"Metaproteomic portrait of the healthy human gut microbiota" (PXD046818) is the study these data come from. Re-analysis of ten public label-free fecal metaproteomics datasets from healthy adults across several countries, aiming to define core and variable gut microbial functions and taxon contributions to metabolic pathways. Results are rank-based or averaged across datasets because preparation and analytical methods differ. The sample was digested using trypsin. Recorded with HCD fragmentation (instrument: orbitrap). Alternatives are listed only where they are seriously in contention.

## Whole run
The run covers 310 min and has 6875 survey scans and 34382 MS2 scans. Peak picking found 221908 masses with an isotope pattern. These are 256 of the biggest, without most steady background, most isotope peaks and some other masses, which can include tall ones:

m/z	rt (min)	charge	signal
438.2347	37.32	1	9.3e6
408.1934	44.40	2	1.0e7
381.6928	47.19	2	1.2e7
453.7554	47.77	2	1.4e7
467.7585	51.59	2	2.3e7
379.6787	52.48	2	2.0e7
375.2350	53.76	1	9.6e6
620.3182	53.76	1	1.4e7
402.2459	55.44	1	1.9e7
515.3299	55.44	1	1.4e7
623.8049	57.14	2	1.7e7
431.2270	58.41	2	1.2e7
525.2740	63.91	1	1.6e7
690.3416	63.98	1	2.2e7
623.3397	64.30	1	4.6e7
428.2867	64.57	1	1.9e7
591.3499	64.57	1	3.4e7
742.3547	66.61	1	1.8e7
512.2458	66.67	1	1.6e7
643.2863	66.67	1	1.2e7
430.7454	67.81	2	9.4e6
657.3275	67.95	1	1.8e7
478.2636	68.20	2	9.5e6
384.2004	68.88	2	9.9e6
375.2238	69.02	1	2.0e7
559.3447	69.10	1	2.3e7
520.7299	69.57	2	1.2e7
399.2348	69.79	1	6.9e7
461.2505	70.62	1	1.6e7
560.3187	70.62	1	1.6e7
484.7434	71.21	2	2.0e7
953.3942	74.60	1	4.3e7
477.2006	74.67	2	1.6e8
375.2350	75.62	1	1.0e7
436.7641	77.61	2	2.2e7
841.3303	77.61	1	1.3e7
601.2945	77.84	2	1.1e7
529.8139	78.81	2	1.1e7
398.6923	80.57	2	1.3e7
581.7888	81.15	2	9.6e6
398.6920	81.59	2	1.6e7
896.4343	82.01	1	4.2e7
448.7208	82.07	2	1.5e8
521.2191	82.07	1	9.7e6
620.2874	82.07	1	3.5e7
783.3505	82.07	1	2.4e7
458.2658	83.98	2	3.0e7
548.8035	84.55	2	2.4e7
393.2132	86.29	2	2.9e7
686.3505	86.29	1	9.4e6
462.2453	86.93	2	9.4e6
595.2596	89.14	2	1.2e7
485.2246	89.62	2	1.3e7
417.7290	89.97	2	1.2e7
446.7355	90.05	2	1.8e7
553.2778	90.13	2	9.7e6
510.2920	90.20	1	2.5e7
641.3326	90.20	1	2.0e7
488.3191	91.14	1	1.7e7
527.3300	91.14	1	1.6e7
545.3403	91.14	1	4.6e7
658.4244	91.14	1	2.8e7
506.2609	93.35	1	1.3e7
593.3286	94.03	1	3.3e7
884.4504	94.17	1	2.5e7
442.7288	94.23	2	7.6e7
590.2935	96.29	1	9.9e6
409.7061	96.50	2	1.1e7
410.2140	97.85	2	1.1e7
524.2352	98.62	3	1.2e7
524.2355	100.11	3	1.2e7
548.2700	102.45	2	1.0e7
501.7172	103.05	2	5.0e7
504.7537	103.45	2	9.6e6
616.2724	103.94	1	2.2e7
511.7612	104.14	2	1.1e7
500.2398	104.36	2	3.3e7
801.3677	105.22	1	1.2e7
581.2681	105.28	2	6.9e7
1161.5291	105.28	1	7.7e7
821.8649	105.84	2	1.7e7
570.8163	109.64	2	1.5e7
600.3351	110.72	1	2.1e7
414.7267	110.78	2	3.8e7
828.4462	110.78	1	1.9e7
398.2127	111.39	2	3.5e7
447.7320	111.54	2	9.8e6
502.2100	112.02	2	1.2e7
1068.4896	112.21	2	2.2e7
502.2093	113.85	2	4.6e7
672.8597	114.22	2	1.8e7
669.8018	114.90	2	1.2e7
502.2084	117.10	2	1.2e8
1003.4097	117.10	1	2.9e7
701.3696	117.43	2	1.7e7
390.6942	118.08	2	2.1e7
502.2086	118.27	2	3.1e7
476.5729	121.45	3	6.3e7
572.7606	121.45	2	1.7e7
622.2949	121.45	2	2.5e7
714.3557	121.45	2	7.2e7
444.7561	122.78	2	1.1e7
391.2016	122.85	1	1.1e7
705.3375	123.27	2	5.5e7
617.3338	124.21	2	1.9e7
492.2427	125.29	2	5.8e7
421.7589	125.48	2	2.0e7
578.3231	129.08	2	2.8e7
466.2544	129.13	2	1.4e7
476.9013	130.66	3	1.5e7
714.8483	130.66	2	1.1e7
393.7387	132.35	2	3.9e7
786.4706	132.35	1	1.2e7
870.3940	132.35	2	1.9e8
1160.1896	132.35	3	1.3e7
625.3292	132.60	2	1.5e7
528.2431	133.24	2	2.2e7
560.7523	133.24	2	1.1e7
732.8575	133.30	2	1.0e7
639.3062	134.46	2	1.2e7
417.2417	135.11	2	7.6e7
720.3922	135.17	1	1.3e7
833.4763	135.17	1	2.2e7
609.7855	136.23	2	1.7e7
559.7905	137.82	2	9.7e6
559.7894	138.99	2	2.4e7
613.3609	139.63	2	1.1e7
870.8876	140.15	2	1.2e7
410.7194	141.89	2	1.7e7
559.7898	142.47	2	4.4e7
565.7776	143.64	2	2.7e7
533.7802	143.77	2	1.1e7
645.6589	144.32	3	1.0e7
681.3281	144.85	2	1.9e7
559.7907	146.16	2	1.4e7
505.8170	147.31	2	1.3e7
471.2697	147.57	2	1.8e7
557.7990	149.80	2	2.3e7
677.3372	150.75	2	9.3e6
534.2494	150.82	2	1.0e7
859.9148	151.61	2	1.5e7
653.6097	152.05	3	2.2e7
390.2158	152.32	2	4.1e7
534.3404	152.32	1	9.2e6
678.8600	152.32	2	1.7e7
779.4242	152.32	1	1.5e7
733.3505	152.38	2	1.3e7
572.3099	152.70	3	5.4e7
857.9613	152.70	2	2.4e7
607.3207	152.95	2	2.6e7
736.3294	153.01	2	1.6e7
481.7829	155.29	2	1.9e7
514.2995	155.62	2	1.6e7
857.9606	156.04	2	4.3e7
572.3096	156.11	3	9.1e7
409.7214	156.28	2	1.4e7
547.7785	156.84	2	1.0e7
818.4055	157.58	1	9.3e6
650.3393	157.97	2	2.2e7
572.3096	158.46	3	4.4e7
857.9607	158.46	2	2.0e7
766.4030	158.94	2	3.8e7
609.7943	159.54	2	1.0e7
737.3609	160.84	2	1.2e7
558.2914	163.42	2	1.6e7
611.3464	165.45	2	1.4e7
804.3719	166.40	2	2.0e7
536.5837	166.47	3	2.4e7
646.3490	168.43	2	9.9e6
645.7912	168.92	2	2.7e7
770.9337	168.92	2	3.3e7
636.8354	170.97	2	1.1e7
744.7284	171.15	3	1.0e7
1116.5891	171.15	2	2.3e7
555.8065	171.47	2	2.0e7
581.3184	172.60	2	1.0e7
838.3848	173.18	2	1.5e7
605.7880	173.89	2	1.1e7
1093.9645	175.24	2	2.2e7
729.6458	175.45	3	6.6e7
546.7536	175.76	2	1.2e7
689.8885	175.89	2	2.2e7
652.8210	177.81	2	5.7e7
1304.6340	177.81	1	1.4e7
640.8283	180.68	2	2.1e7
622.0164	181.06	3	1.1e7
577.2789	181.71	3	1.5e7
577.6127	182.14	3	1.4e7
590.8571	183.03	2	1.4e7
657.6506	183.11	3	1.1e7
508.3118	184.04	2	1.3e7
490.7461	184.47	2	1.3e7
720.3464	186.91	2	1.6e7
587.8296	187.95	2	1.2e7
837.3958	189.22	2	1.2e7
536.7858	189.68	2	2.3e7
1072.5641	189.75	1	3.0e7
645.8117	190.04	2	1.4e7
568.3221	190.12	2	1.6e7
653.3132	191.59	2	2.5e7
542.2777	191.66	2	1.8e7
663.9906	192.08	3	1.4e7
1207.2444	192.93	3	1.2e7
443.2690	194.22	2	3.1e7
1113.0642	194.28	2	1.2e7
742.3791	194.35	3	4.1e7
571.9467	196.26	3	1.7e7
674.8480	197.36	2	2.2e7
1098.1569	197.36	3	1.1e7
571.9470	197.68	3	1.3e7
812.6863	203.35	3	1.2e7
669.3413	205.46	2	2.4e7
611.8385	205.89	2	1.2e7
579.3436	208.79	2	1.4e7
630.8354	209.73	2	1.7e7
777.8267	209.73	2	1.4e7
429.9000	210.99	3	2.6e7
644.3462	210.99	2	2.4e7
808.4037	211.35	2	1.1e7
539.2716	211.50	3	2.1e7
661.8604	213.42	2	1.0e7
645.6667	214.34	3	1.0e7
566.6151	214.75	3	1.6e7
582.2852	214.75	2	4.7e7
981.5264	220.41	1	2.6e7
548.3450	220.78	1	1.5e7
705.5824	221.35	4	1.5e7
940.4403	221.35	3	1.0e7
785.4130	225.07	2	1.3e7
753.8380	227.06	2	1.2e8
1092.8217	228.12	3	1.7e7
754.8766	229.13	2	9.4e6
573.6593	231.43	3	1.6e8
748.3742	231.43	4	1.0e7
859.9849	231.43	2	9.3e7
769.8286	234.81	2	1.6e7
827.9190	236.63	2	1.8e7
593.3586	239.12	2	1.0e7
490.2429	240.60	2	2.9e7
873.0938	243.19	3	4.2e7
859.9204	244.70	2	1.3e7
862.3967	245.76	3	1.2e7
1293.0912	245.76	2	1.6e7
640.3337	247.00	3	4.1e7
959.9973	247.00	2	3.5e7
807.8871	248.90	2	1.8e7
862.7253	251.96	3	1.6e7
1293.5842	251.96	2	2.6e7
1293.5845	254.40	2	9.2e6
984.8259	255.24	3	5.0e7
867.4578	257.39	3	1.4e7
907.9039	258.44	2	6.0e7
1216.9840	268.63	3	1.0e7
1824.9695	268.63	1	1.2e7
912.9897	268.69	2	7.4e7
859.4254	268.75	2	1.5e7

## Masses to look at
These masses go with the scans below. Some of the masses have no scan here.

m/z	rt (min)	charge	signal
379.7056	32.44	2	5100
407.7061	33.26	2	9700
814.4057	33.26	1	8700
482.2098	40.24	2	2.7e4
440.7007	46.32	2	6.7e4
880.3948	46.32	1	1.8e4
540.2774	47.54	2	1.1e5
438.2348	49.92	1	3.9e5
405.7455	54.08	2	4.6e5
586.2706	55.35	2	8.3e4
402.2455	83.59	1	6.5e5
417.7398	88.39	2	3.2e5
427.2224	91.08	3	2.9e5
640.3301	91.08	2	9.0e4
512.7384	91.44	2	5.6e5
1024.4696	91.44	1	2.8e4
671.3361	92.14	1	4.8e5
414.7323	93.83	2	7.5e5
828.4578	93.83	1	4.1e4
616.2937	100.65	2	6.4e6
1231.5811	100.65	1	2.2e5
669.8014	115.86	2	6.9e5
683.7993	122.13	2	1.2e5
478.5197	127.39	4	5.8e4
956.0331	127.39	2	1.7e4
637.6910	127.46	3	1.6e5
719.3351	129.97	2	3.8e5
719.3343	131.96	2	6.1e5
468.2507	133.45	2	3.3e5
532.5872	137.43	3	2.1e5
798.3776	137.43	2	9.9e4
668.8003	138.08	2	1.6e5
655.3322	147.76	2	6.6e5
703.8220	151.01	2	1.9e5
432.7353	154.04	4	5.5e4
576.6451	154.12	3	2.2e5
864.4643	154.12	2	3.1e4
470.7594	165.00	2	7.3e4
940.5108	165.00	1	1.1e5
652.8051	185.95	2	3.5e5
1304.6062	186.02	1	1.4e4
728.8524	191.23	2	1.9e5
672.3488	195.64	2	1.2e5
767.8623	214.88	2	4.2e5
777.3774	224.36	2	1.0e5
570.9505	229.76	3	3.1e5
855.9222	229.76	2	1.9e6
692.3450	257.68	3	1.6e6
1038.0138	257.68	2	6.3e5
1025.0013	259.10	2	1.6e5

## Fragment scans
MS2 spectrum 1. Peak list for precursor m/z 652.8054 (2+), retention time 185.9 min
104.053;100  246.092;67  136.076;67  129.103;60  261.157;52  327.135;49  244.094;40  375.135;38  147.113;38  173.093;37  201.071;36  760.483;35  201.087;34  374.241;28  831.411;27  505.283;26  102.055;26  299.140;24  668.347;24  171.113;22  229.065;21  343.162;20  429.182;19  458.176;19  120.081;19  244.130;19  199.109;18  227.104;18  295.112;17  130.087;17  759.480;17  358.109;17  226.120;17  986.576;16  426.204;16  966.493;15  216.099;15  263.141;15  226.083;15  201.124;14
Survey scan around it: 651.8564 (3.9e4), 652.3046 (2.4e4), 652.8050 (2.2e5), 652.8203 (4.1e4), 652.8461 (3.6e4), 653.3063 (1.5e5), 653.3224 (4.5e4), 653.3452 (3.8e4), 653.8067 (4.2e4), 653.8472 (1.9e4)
Fragment ions: imm. E 102.055, imm. M 104.053, y1-H2O 129.103, y1-NH3 130.087, imm. Y 136.076, y1 147.113, int NE-CO 216.099, int NE-H2O 226.083, b2-NH3 229.065, int NE 244.094, y2-NH3 244.130, b2 246.092, y2 261.157, int VY 263.141, int YM 295.112, int YY-CO 299.140, int YY 327.135, int NEV 343.162, b3-NH3 358.109, y3 374.241, b3 375.135, int VYY 426.204, int YYM 458.176, y4 505.283, y5 668.347, y6 831.411
Likeliest peptide: MNEVYYMLNK (0.99)

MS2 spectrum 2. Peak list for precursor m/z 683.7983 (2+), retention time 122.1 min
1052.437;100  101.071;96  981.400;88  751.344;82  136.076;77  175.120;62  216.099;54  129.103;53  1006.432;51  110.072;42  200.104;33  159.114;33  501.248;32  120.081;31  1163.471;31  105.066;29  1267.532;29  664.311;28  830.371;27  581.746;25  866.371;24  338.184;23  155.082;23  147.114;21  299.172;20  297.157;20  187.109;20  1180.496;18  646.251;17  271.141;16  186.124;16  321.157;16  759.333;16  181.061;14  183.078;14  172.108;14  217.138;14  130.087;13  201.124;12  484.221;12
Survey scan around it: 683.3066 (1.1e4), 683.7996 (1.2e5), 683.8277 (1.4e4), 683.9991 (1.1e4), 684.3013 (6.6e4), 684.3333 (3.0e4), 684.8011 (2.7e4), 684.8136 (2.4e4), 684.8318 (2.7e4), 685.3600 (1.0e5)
Fragment ions: imm. Q 101.071, imm. Y 136.076, a2 159.114, int QA-CO 172.108, y1 175.120, b2 187.109, int QA 200.104, int SQ 216.099, b3-H2O 297.157, y2-NH3 321.157, y2 338.184, y3-NH3 484.221, y3 501.248, y9-H2O++ 581.746, y4 664.311, y5 751.344, y6 866.371, y7 981.400, y8 1052.437, y9-NH3 1163.471, y9 1180.496, y10 1267.532
Likeliest peptide: VSQAS[+27.9949]DSYYYR (0.90)

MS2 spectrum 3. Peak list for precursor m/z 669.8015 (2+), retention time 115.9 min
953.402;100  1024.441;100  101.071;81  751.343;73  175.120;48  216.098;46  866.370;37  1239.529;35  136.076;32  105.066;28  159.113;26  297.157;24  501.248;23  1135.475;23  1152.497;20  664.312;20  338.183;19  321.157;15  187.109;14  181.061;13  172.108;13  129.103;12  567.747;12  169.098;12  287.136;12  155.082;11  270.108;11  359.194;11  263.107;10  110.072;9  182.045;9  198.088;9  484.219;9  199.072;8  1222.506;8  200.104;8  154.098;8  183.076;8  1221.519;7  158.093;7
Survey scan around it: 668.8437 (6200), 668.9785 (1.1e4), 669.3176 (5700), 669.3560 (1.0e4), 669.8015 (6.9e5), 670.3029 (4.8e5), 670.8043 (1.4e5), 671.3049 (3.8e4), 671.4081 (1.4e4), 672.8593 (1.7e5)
Compared with scan 2, this peptide measures about 27.99 Da lighter. The peaks in common include that scan's b2, y1, y2, y3, y4, y5 and y6. Shifted by that mass: scan 2's y7 to 953.402, y8 to 1024.441, y9 to 1152.497, y10 to 1239.529.
Fragment ions: imm. Q 101.071, imm. Y 136.076, y1-NH3 158.093, a2 159.113, b2-H2O 169.098, int QA-CO 172.108, y1 175.120, b2 187.109, int SQ-H2O 198.088, int QA 200.104, int SQ 216.098, int SQA 287.136, b3-H2O 297.157, y2-NH3 321.157, y2 338.183, y3-NH3 484.219, y3 501.248, y9-H2O++ 567.747, y4 664.312, y5 751.343, y6 866.370, y7 953.402, y8 1024.441, y9-NH3 1135.475, y9 1152.497, y10-H2O 1221.519, y10-NH3 1222.506, y10 1239.529
Likeliest peptide: VSQASDSYYYR (0.99)

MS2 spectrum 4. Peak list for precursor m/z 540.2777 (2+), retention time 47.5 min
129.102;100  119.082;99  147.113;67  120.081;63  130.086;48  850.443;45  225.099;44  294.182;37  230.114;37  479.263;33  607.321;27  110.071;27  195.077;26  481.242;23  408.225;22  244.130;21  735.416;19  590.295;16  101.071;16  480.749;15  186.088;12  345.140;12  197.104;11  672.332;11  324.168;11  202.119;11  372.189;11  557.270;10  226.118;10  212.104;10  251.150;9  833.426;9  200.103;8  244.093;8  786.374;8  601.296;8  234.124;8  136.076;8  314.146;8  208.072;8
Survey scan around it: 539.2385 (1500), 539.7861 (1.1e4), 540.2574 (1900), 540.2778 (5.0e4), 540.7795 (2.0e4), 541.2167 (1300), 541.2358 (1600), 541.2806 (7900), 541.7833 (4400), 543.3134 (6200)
Fragment ions: imm. Q 101.071, imm. F 120.081, y1-H2O 129.102, y1-NH3 130.086, y1 147.113, int AN 186.088, int QA 200.103, a2 202.119, b2-H2O 212.104, b2 230.114, int QD 244.093, int DK 244.130, y2 294.182, int QAN 314.146, b3 345.140, int QDK 372.189, y3 408.225, y4 479.263, y8-H2O++ 480.749, y8-NH3++ 481.242, y5-NH3 590.295, b5 601.296, y5 607.321, b6 672.332, y6 735.416, b7 786.374, y7 850.443
Likeliest peptide: TQDKQANFK (0.99)

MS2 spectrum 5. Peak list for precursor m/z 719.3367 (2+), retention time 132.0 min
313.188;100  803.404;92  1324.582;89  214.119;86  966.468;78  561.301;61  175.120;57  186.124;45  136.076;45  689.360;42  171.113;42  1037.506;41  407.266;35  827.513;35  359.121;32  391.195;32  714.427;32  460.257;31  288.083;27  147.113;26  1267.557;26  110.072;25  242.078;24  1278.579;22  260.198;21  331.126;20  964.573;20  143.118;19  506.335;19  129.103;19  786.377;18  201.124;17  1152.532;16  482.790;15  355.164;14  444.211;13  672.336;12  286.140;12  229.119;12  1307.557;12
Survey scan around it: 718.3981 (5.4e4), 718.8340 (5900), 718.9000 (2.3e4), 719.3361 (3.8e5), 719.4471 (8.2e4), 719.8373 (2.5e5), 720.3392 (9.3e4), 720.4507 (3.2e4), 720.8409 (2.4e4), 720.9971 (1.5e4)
Fragment ions: imm. Y 136.076, a2 143.118, b2 171.113, y1 175.120, int LS 201.124, b3 286.140, int GS[+27.9949]D 288.083, int GS[+27.9949]DA 359.121, y3 391.195, y5 561.301, y6-NH3 672.336, y6 689.360, y7-NH3 786.377, y7 803.404, y8 966.468, y9 1037.506, y10 1152.532, y11 1267.557, y12-NH3 1307.557, y12 1324.582
Likeliest peptide: IGS[+27.9949]DAYNQGLSER (0.90)

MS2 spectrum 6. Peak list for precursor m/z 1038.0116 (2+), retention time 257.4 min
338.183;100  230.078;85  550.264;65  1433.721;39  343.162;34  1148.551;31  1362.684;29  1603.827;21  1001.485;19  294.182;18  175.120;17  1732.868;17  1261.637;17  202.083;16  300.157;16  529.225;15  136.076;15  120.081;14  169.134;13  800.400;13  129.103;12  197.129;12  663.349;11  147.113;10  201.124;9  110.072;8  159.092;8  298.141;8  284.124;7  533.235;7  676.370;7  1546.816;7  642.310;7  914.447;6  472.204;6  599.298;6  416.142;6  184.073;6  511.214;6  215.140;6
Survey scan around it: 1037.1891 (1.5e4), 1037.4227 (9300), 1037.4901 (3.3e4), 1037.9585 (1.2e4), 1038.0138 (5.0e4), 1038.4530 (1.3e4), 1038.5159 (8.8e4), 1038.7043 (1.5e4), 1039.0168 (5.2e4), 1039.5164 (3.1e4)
Fragment ions: imm. H 110.072, imm. F 120.081, imm. Y 136.076, y1 175.120, int TL-H2O 197.129, a2 202.083, int TL 215.140, b2 230.078, int IEG 300.157, y2 338.183, b3 343.162, b4 472.204, b5-H2O 511.214, b5 529.225, y4-NH3 533.235, y4 550.264, b6 642.310, y5 663.349, y6 800.400, y7 914.447, y8 1001.485, y9 1148.551, y10 1261.637, y11 1362.684, y12 1433.721, y13 1546.816, y14 1603.827, y15 1732.868
Likeliest peptide: NDIEGLATLFSNHIPDYR (0.99)

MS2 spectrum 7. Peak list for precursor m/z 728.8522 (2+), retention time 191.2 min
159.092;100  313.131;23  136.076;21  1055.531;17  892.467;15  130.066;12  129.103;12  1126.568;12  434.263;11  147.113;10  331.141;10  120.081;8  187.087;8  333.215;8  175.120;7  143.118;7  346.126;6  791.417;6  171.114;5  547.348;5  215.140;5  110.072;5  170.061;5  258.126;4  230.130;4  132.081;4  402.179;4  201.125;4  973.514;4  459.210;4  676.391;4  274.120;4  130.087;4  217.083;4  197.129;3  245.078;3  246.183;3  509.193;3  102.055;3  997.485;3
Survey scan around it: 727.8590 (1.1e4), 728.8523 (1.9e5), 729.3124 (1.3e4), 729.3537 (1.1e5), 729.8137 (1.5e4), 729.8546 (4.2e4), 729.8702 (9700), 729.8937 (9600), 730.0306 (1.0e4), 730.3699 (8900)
Fragment ions: imm. E 102.055, y1-H2O 129.103, y1-NH3 130.087, imm. Y 136.076, y1 147.113, imm. W 159.092, int LT-H2O 197.129, int LT 215.140, int TD 217.083, int WA-CO 230.130, int DE 245.078, y2 246.183, int WA 258.126, int SW 274.120, b3-H2O 313.131, b3 331.141, y3 333.215, int TDE 346.126, b4 402.179, y4 434.263, int TDEL 459.210, int YTDE 509.193, y5 547.348, y6 676.391, y7 791.417, y8 892.467, y9 1055.531, y10 1126.568
Likeliest peptide: GSWAYTDELTSVK (0.99)

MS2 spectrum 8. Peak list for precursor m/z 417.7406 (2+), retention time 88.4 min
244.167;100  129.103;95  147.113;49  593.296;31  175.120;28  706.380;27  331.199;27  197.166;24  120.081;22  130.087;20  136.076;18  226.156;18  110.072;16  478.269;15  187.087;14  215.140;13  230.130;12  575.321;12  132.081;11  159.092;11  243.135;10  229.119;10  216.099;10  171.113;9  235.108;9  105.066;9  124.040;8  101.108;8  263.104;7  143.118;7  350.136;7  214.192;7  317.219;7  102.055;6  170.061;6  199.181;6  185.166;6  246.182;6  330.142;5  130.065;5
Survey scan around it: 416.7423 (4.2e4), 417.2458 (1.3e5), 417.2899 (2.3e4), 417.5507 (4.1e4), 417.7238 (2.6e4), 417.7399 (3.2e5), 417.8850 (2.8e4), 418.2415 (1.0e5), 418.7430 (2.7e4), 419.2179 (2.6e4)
Fragment ions: a1 101.108, imm. F 120.081, y1-H2O 129.103, y1-NH3 130.087, y1 147.113, a2 214.192, y2-H2O 226.156, int ID 229.119, int FS 235.108, y2 244.167, int DF 263.104, y3 331.199, int DFS 350.136, y4 478.269, y5 593.296, y6 706.380
Likeliest peptide: KIDFSPK (0.99)

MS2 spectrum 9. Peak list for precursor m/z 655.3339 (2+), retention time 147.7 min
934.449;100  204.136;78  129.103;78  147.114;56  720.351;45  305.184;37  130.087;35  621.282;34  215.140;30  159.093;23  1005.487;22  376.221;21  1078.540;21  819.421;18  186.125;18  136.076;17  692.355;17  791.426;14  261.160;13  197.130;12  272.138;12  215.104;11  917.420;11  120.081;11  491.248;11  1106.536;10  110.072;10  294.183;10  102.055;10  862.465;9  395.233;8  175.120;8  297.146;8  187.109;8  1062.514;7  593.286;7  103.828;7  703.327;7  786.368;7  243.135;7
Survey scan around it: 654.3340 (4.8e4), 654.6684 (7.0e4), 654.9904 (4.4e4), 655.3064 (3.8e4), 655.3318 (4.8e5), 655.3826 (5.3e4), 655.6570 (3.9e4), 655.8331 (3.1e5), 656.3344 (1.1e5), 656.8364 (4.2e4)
Fragment ions: y1-H2O 129.103, y1-NH3 130.087, imm. Y 136.076, y1 147.114, imm. W 159.093, y2-H2O 186.125, y2-NH3 187.109, y2 204.136, int VD 215.104, b2 272.138, y3 305.184, y4 376.221, y5 491.248, a4 593.286, b4 621.282, a5 692.355, b5-NH3 703.327, b5 720.351, a6 791.426, b6 819.421, b7-NH3 917.420, b7 934.449, b8 1005.487, a9 1078.540, b9 1106.536
Likeliest peptide: RDWYVVDATGK (0.99)

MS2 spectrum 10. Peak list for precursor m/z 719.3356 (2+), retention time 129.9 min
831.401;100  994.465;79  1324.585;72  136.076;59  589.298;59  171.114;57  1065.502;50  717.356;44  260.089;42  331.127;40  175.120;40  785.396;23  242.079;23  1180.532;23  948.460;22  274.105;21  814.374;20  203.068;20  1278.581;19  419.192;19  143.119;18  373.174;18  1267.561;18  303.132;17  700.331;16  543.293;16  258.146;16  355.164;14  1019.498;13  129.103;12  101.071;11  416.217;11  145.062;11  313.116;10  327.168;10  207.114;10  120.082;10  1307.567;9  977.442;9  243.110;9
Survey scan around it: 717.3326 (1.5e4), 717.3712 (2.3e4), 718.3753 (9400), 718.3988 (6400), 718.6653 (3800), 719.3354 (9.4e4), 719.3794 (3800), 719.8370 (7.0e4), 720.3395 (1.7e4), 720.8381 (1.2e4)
The same precursor as scan 5, but 2 min earlier. A modification may sit on another residue here, which would move the fragments between the two sites. Shared peaks include that scan's b2, y1, y11 and y12.
Fragment ions: imm. Q 101.071, imm. Y 136.076, a2 143.119, int GS 145.062, b2 171.114, y1 175.120, int SD 203.068, int GSD-H2O 242.079, int NQ 243.110, b3 258.146, int GSD 260.089, int SDA 274.105, int GSDA 331.127, b4-H2O 355.164, b4 373.174, y3 419.192, y5 589.298, y6-NH3 700.331, y6 717.356, y7-NH3 814.374, y7 831.401, y8-NH3 977.442, y8 994.465, y9 1065.502, y10 1180.532, y11 1267.561, y12-NH3 1307.567, y12 1324.585
Likeliest peptide: IGSDAYNQGLS[+27.9949]ER (0.90)

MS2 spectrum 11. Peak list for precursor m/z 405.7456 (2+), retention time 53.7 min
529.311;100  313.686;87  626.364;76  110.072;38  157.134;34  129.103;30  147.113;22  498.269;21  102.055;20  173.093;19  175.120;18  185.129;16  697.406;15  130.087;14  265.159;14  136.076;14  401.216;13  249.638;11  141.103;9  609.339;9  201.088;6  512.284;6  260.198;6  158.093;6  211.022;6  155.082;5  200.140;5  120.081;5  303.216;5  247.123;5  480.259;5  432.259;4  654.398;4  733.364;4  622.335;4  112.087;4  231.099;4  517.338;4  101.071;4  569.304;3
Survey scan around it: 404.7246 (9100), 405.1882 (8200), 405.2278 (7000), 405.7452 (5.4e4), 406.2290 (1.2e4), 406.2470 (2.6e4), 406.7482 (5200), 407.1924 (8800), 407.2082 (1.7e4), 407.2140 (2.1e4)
Fragment ions: imm. H 110.072, y1-H2O 129.103, y1-NH3 130.087, y1 147.113, a2 157.134, b2 185.129, y2 260.198, y6++ 313.686, b5 480.259, y6-NH3 609.339, y6 626.364
Likeliest peptide: ALHASALK (0.45) or LAAH[+15.9949]AAIK (0.10)

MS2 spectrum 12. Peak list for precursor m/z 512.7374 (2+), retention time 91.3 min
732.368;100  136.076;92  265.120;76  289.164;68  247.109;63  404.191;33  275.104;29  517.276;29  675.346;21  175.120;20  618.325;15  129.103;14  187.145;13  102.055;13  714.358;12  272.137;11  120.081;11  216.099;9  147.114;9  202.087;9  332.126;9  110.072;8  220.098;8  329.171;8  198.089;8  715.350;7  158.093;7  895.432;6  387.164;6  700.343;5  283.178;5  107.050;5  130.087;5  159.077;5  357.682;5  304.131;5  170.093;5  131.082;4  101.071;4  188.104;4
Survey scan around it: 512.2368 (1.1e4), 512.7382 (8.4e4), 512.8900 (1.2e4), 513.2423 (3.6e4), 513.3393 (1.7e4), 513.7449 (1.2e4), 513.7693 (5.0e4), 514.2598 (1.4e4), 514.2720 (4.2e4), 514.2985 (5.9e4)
Fragment ions: a1 102.055, int GT-CO 131.082, imm. Y 136.076, y1-NH3 158.093, int GT 159.077, y1 175.120, int GGT-H2O 198.089, int GGT 216.099, a2 265.120, y2-NH3 272.137, b2-H2O 275.104, y2 289.164, y6-H2O++ 329.171, b3-H2O 332.126, y7-H2O++ 357.682, y3-NH3 387.164, y3 404.191, y4 517.276, y5 618.325, y6 675.346, y7-H2O 714.358, y7 732.368, y8 895.432
Likeliest peptide: EYGGTLDNR (0.99)

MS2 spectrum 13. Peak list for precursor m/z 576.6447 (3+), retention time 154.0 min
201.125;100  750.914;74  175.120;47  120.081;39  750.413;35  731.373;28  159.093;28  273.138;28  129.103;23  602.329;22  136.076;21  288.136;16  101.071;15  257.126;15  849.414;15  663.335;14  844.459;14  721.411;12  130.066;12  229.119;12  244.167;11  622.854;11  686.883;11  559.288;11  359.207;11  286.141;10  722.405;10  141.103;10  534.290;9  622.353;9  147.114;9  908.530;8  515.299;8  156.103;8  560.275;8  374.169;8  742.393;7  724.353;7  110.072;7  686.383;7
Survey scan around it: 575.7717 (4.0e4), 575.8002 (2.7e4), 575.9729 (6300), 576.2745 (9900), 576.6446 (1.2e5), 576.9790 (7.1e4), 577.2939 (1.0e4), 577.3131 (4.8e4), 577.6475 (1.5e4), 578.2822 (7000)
Fragment ions: imm. Q 101.071, imm. H 110.072, imm. Y 136.076, y1 175.120, a2 201.125, b2 229.119, int GAQ 257.126, b3 286.141, y10++ 622.353, y10++ isotope 622.854, y11++ 686.383, y11++ isotope 686.883, y6-NH3 724.353, y13++ 750.413
Likeliest peptide: DIGAQYIIIGHSERR (0.90)

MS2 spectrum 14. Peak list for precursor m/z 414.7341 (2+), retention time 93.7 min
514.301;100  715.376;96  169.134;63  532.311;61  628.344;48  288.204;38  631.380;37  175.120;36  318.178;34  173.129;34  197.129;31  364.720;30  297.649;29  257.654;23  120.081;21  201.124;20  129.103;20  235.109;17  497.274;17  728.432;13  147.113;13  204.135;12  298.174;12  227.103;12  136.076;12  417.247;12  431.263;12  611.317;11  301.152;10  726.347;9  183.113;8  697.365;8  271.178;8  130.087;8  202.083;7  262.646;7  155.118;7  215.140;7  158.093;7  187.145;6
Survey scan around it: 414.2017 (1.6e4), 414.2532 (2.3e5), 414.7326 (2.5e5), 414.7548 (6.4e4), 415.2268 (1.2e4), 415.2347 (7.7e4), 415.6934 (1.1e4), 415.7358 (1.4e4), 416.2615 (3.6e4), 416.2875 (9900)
Fragment ions: y1-NH3 158.093, a2 173.129, y1 175.120, b2-H2O 183.113, b2 201.124, int SN 202.083, int PE 227.103, y4++ 257.654, y2-NH3 271.178, y2 288.204, y3 417.247, y4-NH3 497.274, y4 514.301, y5-NH3 611.317, y5 628.344, y6-H2O 697.365, y6 715.376
Likeliest peptide: LSNPELR (0.98)

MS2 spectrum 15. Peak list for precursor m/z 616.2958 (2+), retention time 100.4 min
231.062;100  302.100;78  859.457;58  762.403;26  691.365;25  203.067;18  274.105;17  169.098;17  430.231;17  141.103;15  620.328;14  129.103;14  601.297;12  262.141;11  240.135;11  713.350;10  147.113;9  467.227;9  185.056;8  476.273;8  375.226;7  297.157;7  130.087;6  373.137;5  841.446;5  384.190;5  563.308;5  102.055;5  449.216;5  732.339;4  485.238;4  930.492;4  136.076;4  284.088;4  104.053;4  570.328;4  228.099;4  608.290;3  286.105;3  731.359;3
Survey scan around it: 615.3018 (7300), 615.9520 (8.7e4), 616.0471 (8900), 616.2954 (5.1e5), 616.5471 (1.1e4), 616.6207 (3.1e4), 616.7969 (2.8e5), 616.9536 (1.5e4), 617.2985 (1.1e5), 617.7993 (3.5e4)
Fragment ions: y1-H2O 129.103, y1-NH3 130.087, int AP-CO 141.103, y1 147.113, int AP 169.098, a2 203.067, b2 231.062, int AAP 240.135, y2 262.141, a3 274.105, b3-H2O 284.088, int PAAG 297.157, b3 302.100, b4 373.137, y3 375.226, int PAAGS 384.190, y9++ 430.231, y4 476.273, int PAAGST 485.238, y5 563.308, y6 620.328, y7 691.365, y8 762.403, y9-H2O 841.446, y9 859.457, y10 930.492
Likeliest peptide: DDAAPAAGSTLDK (0.99)

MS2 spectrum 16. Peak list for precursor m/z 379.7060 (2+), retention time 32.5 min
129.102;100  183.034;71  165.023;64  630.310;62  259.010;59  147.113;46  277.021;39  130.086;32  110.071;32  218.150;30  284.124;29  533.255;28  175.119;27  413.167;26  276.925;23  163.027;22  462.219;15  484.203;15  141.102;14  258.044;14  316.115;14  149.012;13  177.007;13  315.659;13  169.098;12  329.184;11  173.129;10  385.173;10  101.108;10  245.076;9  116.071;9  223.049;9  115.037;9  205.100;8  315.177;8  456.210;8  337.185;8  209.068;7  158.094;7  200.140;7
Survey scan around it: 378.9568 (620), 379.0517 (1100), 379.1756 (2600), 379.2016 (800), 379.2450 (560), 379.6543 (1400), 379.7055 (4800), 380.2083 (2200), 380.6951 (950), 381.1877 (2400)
Fragment ions: a1 101.108, y1-H2O 129.102, y1-NH3 130.086, y1 147.113, y2-H2O 200.140, y2 218.150, int PAD 284.124, y6++ 315.659, int ADE 316.115, y3-H2O 329.184, int PADE 413.167, y4 462.219, int PADEA 484.203, y5 533.255, y6 630.310
Likeliest peptide: KPADEAK (0.99)

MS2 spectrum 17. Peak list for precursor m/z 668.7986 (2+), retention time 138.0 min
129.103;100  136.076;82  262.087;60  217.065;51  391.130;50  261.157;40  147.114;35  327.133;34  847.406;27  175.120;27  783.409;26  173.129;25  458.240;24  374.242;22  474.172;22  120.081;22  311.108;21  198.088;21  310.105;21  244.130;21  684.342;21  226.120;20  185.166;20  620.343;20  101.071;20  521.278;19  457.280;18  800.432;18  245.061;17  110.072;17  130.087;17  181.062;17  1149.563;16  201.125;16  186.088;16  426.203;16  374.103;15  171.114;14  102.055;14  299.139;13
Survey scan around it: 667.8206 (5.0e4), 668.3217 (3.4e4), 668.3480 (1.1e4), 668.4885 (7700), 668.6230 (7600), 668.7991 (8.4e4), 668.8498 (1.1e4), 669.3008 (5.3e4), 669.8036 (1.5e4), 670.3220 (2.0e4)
Against scan 1, this peptide measures about 31.99 Da heavier. Recurring here: that scan's y1, y2 and y3.
Fragment ions: imm. E 102.055, y1-H2O 129.103, y1-NH3 130.087, imm. Y 136.076, y1 147.114, b2-CH4SO 198.088, y2-NH3 244.130, b2-NH3 245.061, y2 261.157, b2 262.087, b3-CH4SO 327.133, b3-NH3 374.103, y3 374.242, b3 391.130, b4-CH4SO 426.203, y4-CH4SO 457.280, int YYM[+15.9949] 474.172, y4 521.278, y5-CH4SO 620.343, y5 684.342, y6-CH4SO 783.409, y6 847.406
Likeliest peptide: M[+15.9949]NEVYYM[+15.9949]LNK (0.99)

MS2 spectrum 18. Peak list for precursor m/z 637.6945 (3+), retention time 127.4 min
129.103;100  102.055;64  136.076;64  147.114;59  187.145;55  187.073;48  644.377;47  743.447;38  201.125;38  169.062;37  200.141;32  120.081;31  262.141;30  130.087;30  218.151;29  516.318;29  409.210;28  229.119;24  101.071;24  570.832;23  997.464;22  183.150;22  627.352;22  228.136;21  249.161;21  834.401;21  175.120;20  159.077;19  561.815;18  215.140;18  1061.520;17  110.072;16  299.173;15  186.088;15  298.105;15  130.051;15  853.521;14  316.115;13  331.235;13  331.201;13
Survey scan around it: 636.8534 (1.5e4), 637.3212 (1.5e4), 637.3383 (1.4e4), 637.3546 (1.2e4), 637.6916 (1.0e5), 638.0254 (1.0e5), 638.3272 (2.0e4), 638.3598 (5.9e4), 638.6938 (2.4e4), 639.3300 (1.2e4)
Fragment ions: imm. Q 101.071, a1 102.055, y1-H2O 129.103, y1-NH3 130.087, y1 147.114, a2 159.077, b2-H2O 169.062, int AN 186.088, b2 187.073, int TL-CO 187.145, y2-H2O 200.141, y2-NH3 201.125, int TL 215.140, y2 218.151, int VQ 228.136, b3-H2O 298.105, int VQA 299.173, b3 316.115, y3 331.235, y5 516.318, y6-NH3 627.352, y6 644.377, y7 743.447
Likeliest peptide: EGEPLKKGDTLVQANLAK (0.90)

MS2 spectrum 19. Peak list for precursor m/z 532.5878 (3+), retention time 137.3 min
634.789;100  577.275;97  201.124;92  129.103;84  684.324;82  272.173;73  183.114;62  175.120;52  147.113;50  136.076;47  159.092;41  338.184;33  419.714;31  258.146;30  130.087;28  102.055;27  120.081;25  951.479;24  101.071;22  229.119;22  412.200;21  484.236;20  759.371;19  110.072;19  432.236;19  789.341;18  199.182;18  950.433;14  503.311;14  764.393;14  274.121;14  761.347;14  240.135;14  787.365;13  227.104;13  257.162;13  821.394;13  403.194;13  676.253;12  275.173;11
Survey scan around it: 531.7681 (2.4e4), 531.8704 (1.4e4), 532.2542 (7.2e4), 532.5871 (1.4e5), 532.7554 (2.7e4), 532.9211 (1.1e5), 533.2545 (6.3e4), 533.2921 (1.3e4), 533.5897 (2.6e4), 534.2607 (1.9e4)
Fragment ions: a1 102.055, imm. Y 136.076, imm. W 159.092, y1 175.120, a2 201.124, b2 229.119, y2 338.184, y6++ 419.714, y7++ 484.236, y8++ 577.275, y9++ 634.789, y10++ 684.324, y6-NH3 821.394, y7-NH3 950.433
Likeliest peptide: EVVDWETRNEYR (0.99)

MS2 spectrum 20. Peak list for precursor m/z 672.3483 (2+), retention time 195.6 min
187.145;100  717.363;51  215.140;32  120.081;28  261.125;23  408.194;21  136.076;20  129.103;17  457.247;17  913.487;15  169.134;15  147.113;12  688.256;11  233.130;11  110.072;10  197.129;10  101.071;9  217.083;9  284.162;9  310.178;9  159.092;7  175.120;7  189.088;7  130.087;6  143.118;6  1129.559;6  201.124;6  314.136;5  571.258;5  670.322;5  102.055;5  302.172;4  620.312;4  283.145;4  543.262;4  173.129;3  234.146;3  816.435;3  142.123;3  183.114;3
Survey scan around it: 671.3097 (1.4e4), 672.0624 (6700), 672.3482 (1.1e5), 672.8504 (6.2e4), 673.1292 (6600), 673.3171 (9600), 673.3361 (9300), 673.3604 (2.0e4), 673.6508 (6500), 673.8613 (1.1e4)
Fragment ions: imm. E 102.055, imm. F 120.081, y1-H2O 129.103, y1-NH3 130.087, imm. Y 136.076, y1 147.113, int LS-CO 173.129, int LS-H2O 183.114, a2 187.145, int SE-CO 189.088, b2-H2O 197.129, int LS 201.124, b2 215.140, int SE 217.083, int PY-CO 233.130, int PY 261.125, b3-H2O 284.162, b3 302.172, y2 310.178, int SEP 314.136, int PYF 408.194, y3 457.247, int PYFY 571.258, y4 620.312, y5 717.363, y6 816.435, y7 913.487, y9 1129.559
Likeliest peptide: TLSEPVPYFYK (0.99)

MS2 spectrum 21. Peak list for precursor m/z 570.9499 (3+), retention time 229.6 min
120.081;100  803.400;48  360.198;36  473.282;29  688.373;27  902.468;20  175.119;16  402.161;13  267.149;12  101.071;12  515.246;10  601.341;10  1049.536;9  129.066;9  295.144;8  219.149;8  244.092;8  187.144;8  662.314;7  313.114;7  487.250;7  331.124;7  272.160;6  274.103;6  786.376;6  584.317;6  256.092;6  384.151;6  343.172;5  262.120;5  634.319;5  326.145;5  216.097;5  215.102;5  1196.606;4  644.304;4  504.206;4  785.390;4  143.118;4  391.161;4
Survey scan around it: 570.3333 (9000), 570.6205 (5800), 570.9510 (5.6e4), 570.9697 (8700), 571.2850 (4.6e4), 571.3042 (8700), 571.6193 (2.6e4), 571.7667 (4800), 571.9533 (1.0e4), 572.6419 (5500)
Fragment ions: a2 101.071, imm. F 120.081, b2 129.066, y1 175.119, int VD 215.102, a3 216.097, b3 244.092, int GDT-H2O 256.092, int FF-CO 267.149, int TGI 272.160, int GDT 274.103, int FF 295.144, int DSQ-H2O 313.114, int DSQ 331.124, y3-NH3 343.172, y3 360.198, b5-H2O 384.151, b5 402.161, y4 473.282, a6 487.250, b6 515.246, y5-NH3 584.317, y5 601.341, a7 634.319, b7-H2O 644.304, b7 662.314, y6 688.373, y7-H2O 785.390, y7-NH3 786.376, y7 803.400, y8 902.468, y9 1049.536, y10 1196.606
Likeliest peptide: AGDTGIFFVDSQLGQR (0.90)

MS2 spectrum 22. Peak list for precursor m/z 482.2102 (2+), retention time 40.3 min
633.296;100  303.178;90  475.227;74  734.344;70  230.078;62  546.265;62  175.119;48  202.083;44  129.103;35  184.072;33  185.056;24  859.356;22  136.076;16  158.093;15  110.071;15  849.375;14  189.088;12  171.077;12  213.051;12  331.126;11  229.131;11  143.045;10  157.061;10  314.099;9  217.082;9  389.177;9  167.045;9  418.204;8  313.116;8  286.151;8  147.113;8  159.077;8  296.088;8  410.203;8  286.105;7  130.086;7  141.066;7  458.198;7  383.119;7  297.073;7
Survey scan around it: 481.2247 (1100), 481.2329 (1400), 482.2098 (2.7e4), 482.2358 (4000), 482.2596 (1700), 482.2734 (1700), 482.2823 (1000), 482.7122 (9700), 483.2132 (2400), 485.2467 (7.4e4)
Fragment ions: int SA-H2O 141.066, y1-NH3 158.093, int SA 159.077, int TS-H2O 171.077, y1 175.119, int TS 189.088, a2 202.083, b2-NH3 213.051, int DT 217.082, y2-NH3 229.131, b2 230.078, y3-NH3 286.151, y3 303.178, b3-H2O 313.116, b3-NH3 314.099, b3 331.126, y4 418.204, y5-NH3 458.198, y5 475.227, y6 546.265, y7 633.296, y8 734.344, y9 849.375
Likeliest peptide: NDTSAGDGAR (0.99)

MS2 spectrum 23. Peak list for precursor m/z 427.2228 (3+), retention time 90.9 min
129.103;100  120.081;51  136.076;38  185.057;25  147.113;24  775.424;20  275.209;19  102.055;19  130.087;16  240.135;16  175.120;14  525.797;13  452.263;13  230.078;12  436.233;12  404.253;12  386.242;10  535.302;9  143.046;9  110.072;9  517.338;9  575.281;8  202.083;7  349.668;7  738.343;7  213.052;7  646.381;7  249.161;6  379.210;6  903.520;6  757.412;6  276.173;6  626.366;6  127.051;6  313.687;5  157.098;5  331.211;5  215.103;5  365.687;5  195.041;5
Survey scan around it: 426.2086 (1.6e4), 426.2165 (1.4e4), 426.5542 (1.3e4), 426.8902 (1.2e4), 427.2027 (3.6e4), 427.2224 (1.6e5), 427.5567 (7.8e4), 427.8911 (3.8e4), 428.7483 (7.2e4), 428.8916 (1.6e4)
Fragment ions: imm. E 102.055, imm. F 120.081, y1-H2O 129.103, y1-NH3 130.087, y1 147.113, a2 202.083, b2-NH3 213.052, b2 230.078, y2 275.209, int FK 276.173, y6-H2O++ 379.210, y3-H2O 386.242, y3 404.253, y7++ 452.263, y4 517.338, y8++ 525.797, y5 646.381, y6-H2O 757.412, y6 775.424, y7 903.520
Likeliest peptide: DNFKEELEKK (0.99)

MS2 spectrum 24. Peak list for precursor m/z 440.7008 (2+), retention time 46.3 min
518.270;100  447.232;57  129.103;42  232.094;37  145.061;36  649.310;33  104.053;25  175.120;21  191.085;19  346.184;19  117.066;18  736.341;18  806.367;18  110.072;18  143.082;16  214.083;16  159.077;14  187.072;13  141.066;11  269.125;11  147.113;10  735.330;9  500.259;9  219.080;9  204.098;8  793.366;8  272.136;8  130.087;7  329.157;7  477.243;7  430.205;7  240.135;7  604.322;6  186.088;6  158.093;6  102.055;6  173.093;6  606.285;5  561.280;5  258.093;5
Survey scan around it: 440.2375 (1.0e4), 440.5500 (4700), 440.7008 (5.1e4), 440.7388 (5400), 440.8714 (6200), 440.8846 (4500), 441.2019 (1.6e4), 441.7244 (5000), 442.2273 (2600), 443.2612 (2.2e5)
Fragment ions: imm. M 104.053, a2 117.066, int TG-H2O 141.066, b2 145.061, y1-NH3 158.093, int TG 159.077, int AT 173.093, y1 175.120, int SM-CO 191.085, a3 204.098, b3-H2O 214.083, int SM 219.080, b3 232.094, y2-NH3 272.136, y3-NH3 329.157, y3 346.184, y4-NH3 430.205, y4 447.232, y5-H2O 500.259, y5 518.270, y6 649.310, y7 736.341, y8 793.366
Likeliest peptide: SGSMATGNR (0.99)

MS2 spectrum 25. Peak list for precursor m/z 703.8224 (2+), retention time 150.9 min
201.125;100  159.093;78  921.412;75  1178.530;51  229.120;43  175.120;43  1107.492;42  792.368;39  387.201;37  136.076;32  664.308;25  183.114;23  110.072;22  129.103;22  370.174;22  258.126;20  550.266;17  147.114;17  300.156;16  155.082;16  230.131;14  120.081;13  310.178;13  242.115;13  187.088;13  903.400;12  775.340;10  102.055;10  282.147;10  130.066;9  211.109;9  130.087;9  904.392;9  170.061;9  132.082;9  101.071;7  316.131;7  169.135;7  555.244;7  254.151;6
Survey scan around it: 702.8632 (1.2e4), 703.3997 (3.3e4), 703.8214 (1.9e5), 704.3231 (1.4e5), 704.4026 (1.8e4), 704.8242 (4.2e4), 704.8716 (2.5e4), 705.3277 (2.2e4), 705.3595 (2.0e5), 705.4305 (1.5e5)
Fragment ions: imm. Q 101.071, a1 102.055, imm. Y 136.076, imm. W 159.093, y1 175.120, a2 201.125, b2-H2O 211.109, b2 229.120, int AW-CO 230.131, int AW 258.126, b3-H2O 282.147, b3 300.156, int WE 316.131, y3-NH3 370.174, y3 387.201, y4 550.266, y5 664.308, y6-NH3 775.340, y6 792.368, y7-H2O 903.400, y7-NH3 904.392, y7 921.412, y8 1107.492, y9 1178.530
Likeliest peptide: EVAWEQNYPDR (0.99)

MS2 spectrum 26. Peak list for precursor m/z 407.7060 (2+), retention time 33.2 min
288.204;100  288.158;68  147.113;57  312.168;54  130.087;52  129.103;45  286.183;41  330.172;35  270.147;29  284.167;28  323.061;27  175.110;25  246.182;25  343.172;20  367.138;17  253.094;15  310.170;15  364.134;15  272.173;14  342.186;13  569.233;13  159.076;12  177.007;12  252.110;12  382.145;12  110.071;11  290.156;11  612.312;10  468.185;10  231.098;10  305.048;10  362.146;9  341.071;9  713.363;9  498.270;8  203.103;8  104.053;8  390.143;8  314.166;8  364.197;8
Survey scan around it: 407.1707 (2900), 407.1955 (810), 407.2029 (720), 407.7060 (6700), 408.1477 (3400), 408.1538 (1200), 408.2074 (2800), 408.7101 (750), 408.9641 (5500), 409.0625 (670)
Fragment ions: imm. H 110.071, y1-H2O 129.103, y1-NH3 130.087, y1 147.113, a2 175.110, b2 203.103, y2 246.182, int NHD 367.138, int TNHD 468.185, y4 498.270, b5 569.233, y5 612.312, y6 713.363
Likeliest peptide: TTNHDVK (0.99)

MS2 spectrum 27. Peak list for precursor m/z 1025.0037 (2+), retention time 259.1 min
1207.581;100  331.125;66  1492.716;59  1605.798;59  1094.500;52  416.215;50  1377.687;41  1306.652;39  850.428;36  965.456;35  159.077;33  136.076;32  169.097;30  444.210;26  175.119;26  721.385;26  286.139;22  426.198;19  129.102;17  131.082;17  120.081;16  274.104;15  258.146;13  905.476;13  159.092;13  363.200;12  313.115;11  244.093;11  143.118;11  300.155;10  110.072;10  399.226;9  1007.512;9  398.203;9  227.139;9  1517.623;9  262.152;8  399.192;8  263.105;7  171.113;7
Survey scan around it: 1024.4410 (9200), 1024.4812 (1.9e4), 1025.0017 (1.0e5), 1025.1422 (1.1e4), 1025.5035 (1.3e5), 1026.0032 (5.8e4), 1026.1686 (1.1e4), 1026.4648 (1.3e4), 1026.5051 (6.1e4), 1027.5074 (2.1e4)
Fragment ions: a2 131.082, int GI-CO 143.118, b2 159.077, int GI 171.113, y1 175.119, int ADG 244.093, y2 262.152, b3 274.104, int DGI 286.139, int LDA 300.155, b4-H2O 313.115, b4 331.125, y3 363.200, int DGIL 399.226, a5 416.215, b5-H2O 426.198, b5 444.210, y7 721.385, y8 850.428, y9 965.456, y10 1094.500, y11 1207.581, y12 1306.652, y13 1377.687, y14 1492.716, y15 1605.798
Likeliest peptide: SADGILDAVLEDEGTTVTSR (0.99)

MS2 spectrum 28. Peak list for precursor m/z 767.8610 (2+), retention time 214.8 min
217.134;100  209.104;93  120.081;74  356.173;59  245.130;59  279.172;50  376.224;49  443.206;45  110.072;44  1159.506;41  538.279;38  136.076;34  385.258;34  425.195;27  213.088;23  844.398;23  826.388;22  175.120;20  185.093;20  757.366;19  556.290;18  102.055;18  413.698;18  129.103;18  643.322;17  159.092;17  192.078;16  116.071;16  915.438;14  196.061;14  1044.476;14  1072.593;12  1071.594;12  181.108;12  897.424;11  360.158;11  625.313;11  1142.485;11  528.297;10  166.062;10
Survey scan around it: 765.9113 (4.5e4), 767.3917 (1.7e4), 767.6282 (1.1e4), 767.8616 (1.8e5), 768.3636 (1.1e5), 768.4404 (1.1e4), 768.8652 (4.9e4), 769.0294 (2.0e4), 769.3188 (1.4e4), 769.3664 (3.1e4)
Fragment ions: imm. E 102.055, imm. H 110.072, imm. F 120.081, a2 181.108, int DP-CO 185.093, b2 209.104, int DP 213.088, int PF-CO 217.134, int PF 245.130, y2 279.172, b3 356.173, int DPF 360.158, y3 376.224, b8-H2O++ 413.698, b4-H2O 425.195, b4 443.206, a5 528.297, b5-H2O 538.279, b5 556.290, b6-H2O 625.313, b6 643.322, b7 757.366, b8-H2O 826.388, b8 844.398, b9-H2O 897.424, b9 915.438, b10 1044.476, b11-NH3 1142.485, b11 1159.506
Likeliest peptide: AHFSISNSAEDPFI (0.99)

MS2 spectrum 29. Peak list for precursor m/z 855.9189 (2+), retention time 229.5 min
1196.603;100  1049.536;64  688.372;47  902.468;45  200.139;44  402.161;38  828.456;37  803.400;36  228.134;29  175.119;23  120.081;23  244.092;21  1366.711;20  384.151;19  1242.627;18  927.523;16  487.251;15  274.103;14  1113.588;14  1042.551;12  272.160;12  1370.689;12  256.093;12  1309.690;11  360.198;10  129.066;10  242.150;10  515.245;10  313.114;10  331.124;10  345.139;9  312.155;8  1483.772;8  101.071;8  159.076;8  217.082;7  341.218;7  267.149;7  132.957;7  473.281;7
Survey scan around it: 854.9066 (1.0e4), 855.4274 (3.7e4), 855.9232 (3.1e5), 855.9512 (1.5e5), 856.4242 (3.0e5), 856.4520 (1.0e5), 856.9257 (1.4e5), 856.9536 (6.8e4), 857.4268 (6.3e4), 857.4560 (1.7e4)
The same neutral mass as scan 21, in a different charge state and at about the same time. Shared peaks include that scan's y1, y3, y4, y6, y7, y8, y9 and y10.
Fragment ions: a2 101.071, imm. F 120.081, b2 129.066, int TG 159.076, y1 175.119, int DT 217.082, int QL 242.150, b3 244.092, int GDT-H2O 256.093, int TGI 272.160, int GDT 274.103, int DSQ-H2O 313.114, int DSQ 331.124, b4 345.139, y3 360.198, b5-H2O 384.151, b5 402.161, y4 473.281, a6 487.251, b6 515.245, y6 688.372, y7 803.400, y8 902.468, y9 1049.536, y10 1196.603, y11 1309.690, y12 1366.711
Likeliest peptide: AGDTGIFFVDSQLGQR (0.90)

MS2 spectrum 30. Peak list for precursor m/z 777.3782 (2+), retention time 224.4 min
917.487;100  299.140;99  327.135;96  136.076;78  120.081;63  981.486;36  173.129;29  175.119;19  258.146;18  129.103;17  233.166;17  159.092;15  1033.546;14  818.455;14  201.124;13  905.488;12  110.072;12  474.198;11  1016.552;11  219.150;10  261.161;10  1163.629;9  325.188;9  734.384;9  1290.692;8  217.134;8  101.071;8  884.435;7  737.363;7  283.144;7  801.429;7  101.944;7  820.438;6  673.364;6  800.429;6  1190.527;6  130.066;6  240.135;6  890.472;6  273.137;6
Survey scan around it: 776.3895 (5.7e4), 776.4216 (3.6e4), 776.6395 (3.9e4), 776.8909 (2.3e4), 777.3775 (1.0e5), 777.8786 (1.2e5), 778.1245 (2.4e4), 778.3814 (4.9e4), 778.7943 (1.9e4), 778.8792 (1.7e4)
Fragment ions: imm. Q 101.071, imm. F 120.081, imm. Y 136.076, y1 175.119, a2 299.140, b2 327.135, b3 474.198, y6-CH4SO 673.364, y6 737.363, y7-CH4SO 820.438, y7 884.435, y8-CH4SO 917.487, y8 981.486, y9-CH4SO 1016.552, y10-CH4SO 1163.629
Likeliest peptide: YYFVPFSQSM[+15.9949]LR (0.99)

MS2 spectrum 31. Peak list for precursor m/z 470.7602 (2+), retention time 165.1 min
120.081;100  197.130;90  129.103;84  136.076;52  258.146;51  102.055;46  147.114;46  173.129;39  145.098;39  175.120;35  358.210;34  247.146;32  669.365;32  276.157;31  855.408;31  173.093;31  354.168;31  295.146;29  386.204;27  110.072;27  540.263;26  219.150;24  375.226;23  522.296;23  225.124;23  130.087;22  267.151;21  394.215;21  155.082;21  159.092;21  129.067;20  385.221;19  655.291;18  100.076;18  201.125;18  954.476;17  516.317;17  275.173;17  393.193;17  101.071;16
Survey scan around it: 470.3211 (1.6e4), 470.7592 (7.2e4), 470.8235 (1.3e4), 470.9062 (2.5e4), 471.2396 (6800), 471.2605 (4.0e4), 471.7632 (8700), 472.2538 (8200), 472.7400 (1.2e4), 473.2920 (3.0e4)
Fragment ions: imm. Q 101.071, imm. E 102.055, y1-H2O 129.103, y1-NH3 130.087, y1 147.114, a2 197.130, b2 225.124, y2-NH3 258.146, y2 275.173, b3 354.168, y3-H2O 385.221, y3-NH3 386.204, y4 516.317
Likeliest peptide: [-17.0265]-QIEALQQK (0.99)

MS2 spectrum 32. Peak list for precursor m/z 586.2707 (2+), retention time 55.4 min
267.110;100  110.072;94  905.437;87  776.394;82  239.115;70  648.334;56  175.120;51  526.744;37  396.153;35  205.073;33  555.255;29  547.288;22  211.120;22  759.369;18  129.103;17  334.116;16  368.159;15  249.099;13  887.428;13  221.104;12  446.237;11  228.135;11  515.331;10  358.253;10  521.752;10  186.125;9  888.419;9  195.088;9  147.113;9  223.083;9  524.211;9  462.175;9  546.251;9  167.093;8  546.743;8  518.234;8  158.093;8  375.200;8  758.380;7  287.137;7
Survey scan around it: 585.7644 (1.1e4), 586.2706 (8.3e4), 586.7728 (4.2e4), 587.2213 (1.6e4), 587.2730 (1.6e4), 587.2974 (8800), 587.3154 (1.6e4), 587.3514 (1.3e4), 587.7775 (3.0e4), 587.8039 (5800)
Fragment ions: imm. H 110.072, y1-NH3 158.093, y1 175.120, a2 239.115, b2-H2O 249.099, b2 267.110, y2-NH3 287.137, a3 368.159, y3 375.200, b3 396.153, y4 446.237, y9++ 521.752, b4 524.211, y5 547.288, y6 648.334, y7-H2O 758.380, y7-NH3 759.369, y7 776.394, y8-H2O 887.428, y8 905.437
Likeliest peptide: [+27.9949]-THEQTTAAER (0.85)

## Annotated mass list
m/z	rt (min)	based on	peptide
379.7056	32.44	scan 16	KPADEAK
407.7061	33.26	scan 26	TTNHDVK
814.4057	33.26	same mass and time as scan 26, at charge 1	TTNHDVK
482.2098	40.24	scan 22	NDTSAGDGAR
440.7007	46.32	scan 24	SGSMATGNR
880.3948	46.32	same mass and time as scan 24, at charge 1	SGSMATGNR
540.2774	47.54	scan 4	TQDKQANFK
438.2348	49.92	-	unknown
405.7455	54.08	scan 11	ALHASALK (only a guess)
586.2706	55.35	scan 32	[+27.9949]-THEQTTAAER
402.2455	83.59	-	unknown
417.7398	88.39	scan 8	KIDFSPK
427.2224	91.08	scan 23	DNFKEELEKK
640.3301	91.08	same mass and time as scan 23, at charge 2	DNFKEELEKK
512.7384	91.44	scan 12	EYGGTLDNR
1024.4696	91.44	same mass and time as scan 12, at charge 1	EYGGTLDNR
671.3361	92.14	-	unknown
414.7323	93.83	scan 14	LSNPELR
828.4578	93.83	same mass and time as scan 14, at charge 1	LSNPELR
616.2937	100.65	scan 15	DDAAPAAGSTLDK
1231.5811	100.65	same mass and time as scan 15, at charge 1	DDAAPAAGSTLDK
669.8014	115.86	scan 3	VSQASDSYYYR
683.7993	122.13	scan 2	VSQAS[+27.9949]DSYYYR
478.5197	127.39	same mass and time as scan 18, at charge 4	EGEPLKKGDTLVQANLAK
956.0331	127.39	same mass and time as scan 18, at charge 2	EGEPLKKGDTLVQANLAK
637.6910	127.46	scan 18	EGEPLKKGDTLVQANLAK
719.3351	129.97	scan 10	IGSDAYNQGLS[+27.9949]ER
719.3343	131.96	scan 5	IGS[+27.9949]DAYNQGLSER
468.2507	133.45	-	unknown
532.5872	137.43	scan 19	EVVDWETRNEYR
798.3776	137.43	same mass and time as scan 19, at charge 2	EVVDWETRNEYR
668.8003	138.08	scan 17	M[+15.9949]NEVYYM[+15.9949]LNK
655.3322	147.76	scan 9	RDWYVVDATGK
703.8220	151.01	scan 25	EVAWEQNYPDR
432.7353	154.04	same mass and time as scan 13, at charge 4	DIGAQYIIIGHSERR
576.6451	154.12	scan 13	DIGAQYIIIGHSERR
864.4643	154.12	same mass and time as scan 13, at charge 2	DIGAQYIIIGHSERR
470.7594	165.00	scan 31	[-17.0265]-QIEALQQK
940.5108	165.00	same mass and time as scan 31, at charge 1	[-17.0265]-QIEALQQK
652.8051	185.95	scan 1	MNEVYYMLNK
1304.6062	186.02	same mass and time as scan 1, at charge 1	MNEVYYMLNK
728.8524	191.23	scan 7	GSWAYTDELTSVK
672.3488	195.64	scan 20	TLSEPVPYFYK
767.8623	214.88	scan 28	AHFSISNSAEDPFI
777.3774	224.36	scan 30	YYFVPFSQSM[+15.9949]LR
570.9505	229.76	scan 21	AGDTGIFFVDSQLGQR
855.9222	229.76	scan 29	AGDTGIFFVDSQLGQR
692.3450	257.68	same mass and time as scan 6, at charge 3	NDIEGLATLFSNHIPDYR
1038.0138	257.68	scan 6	NDIEGLATLFSNHIPDYR
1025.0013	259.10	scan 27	SADGILDAVLEDEGTTVTSR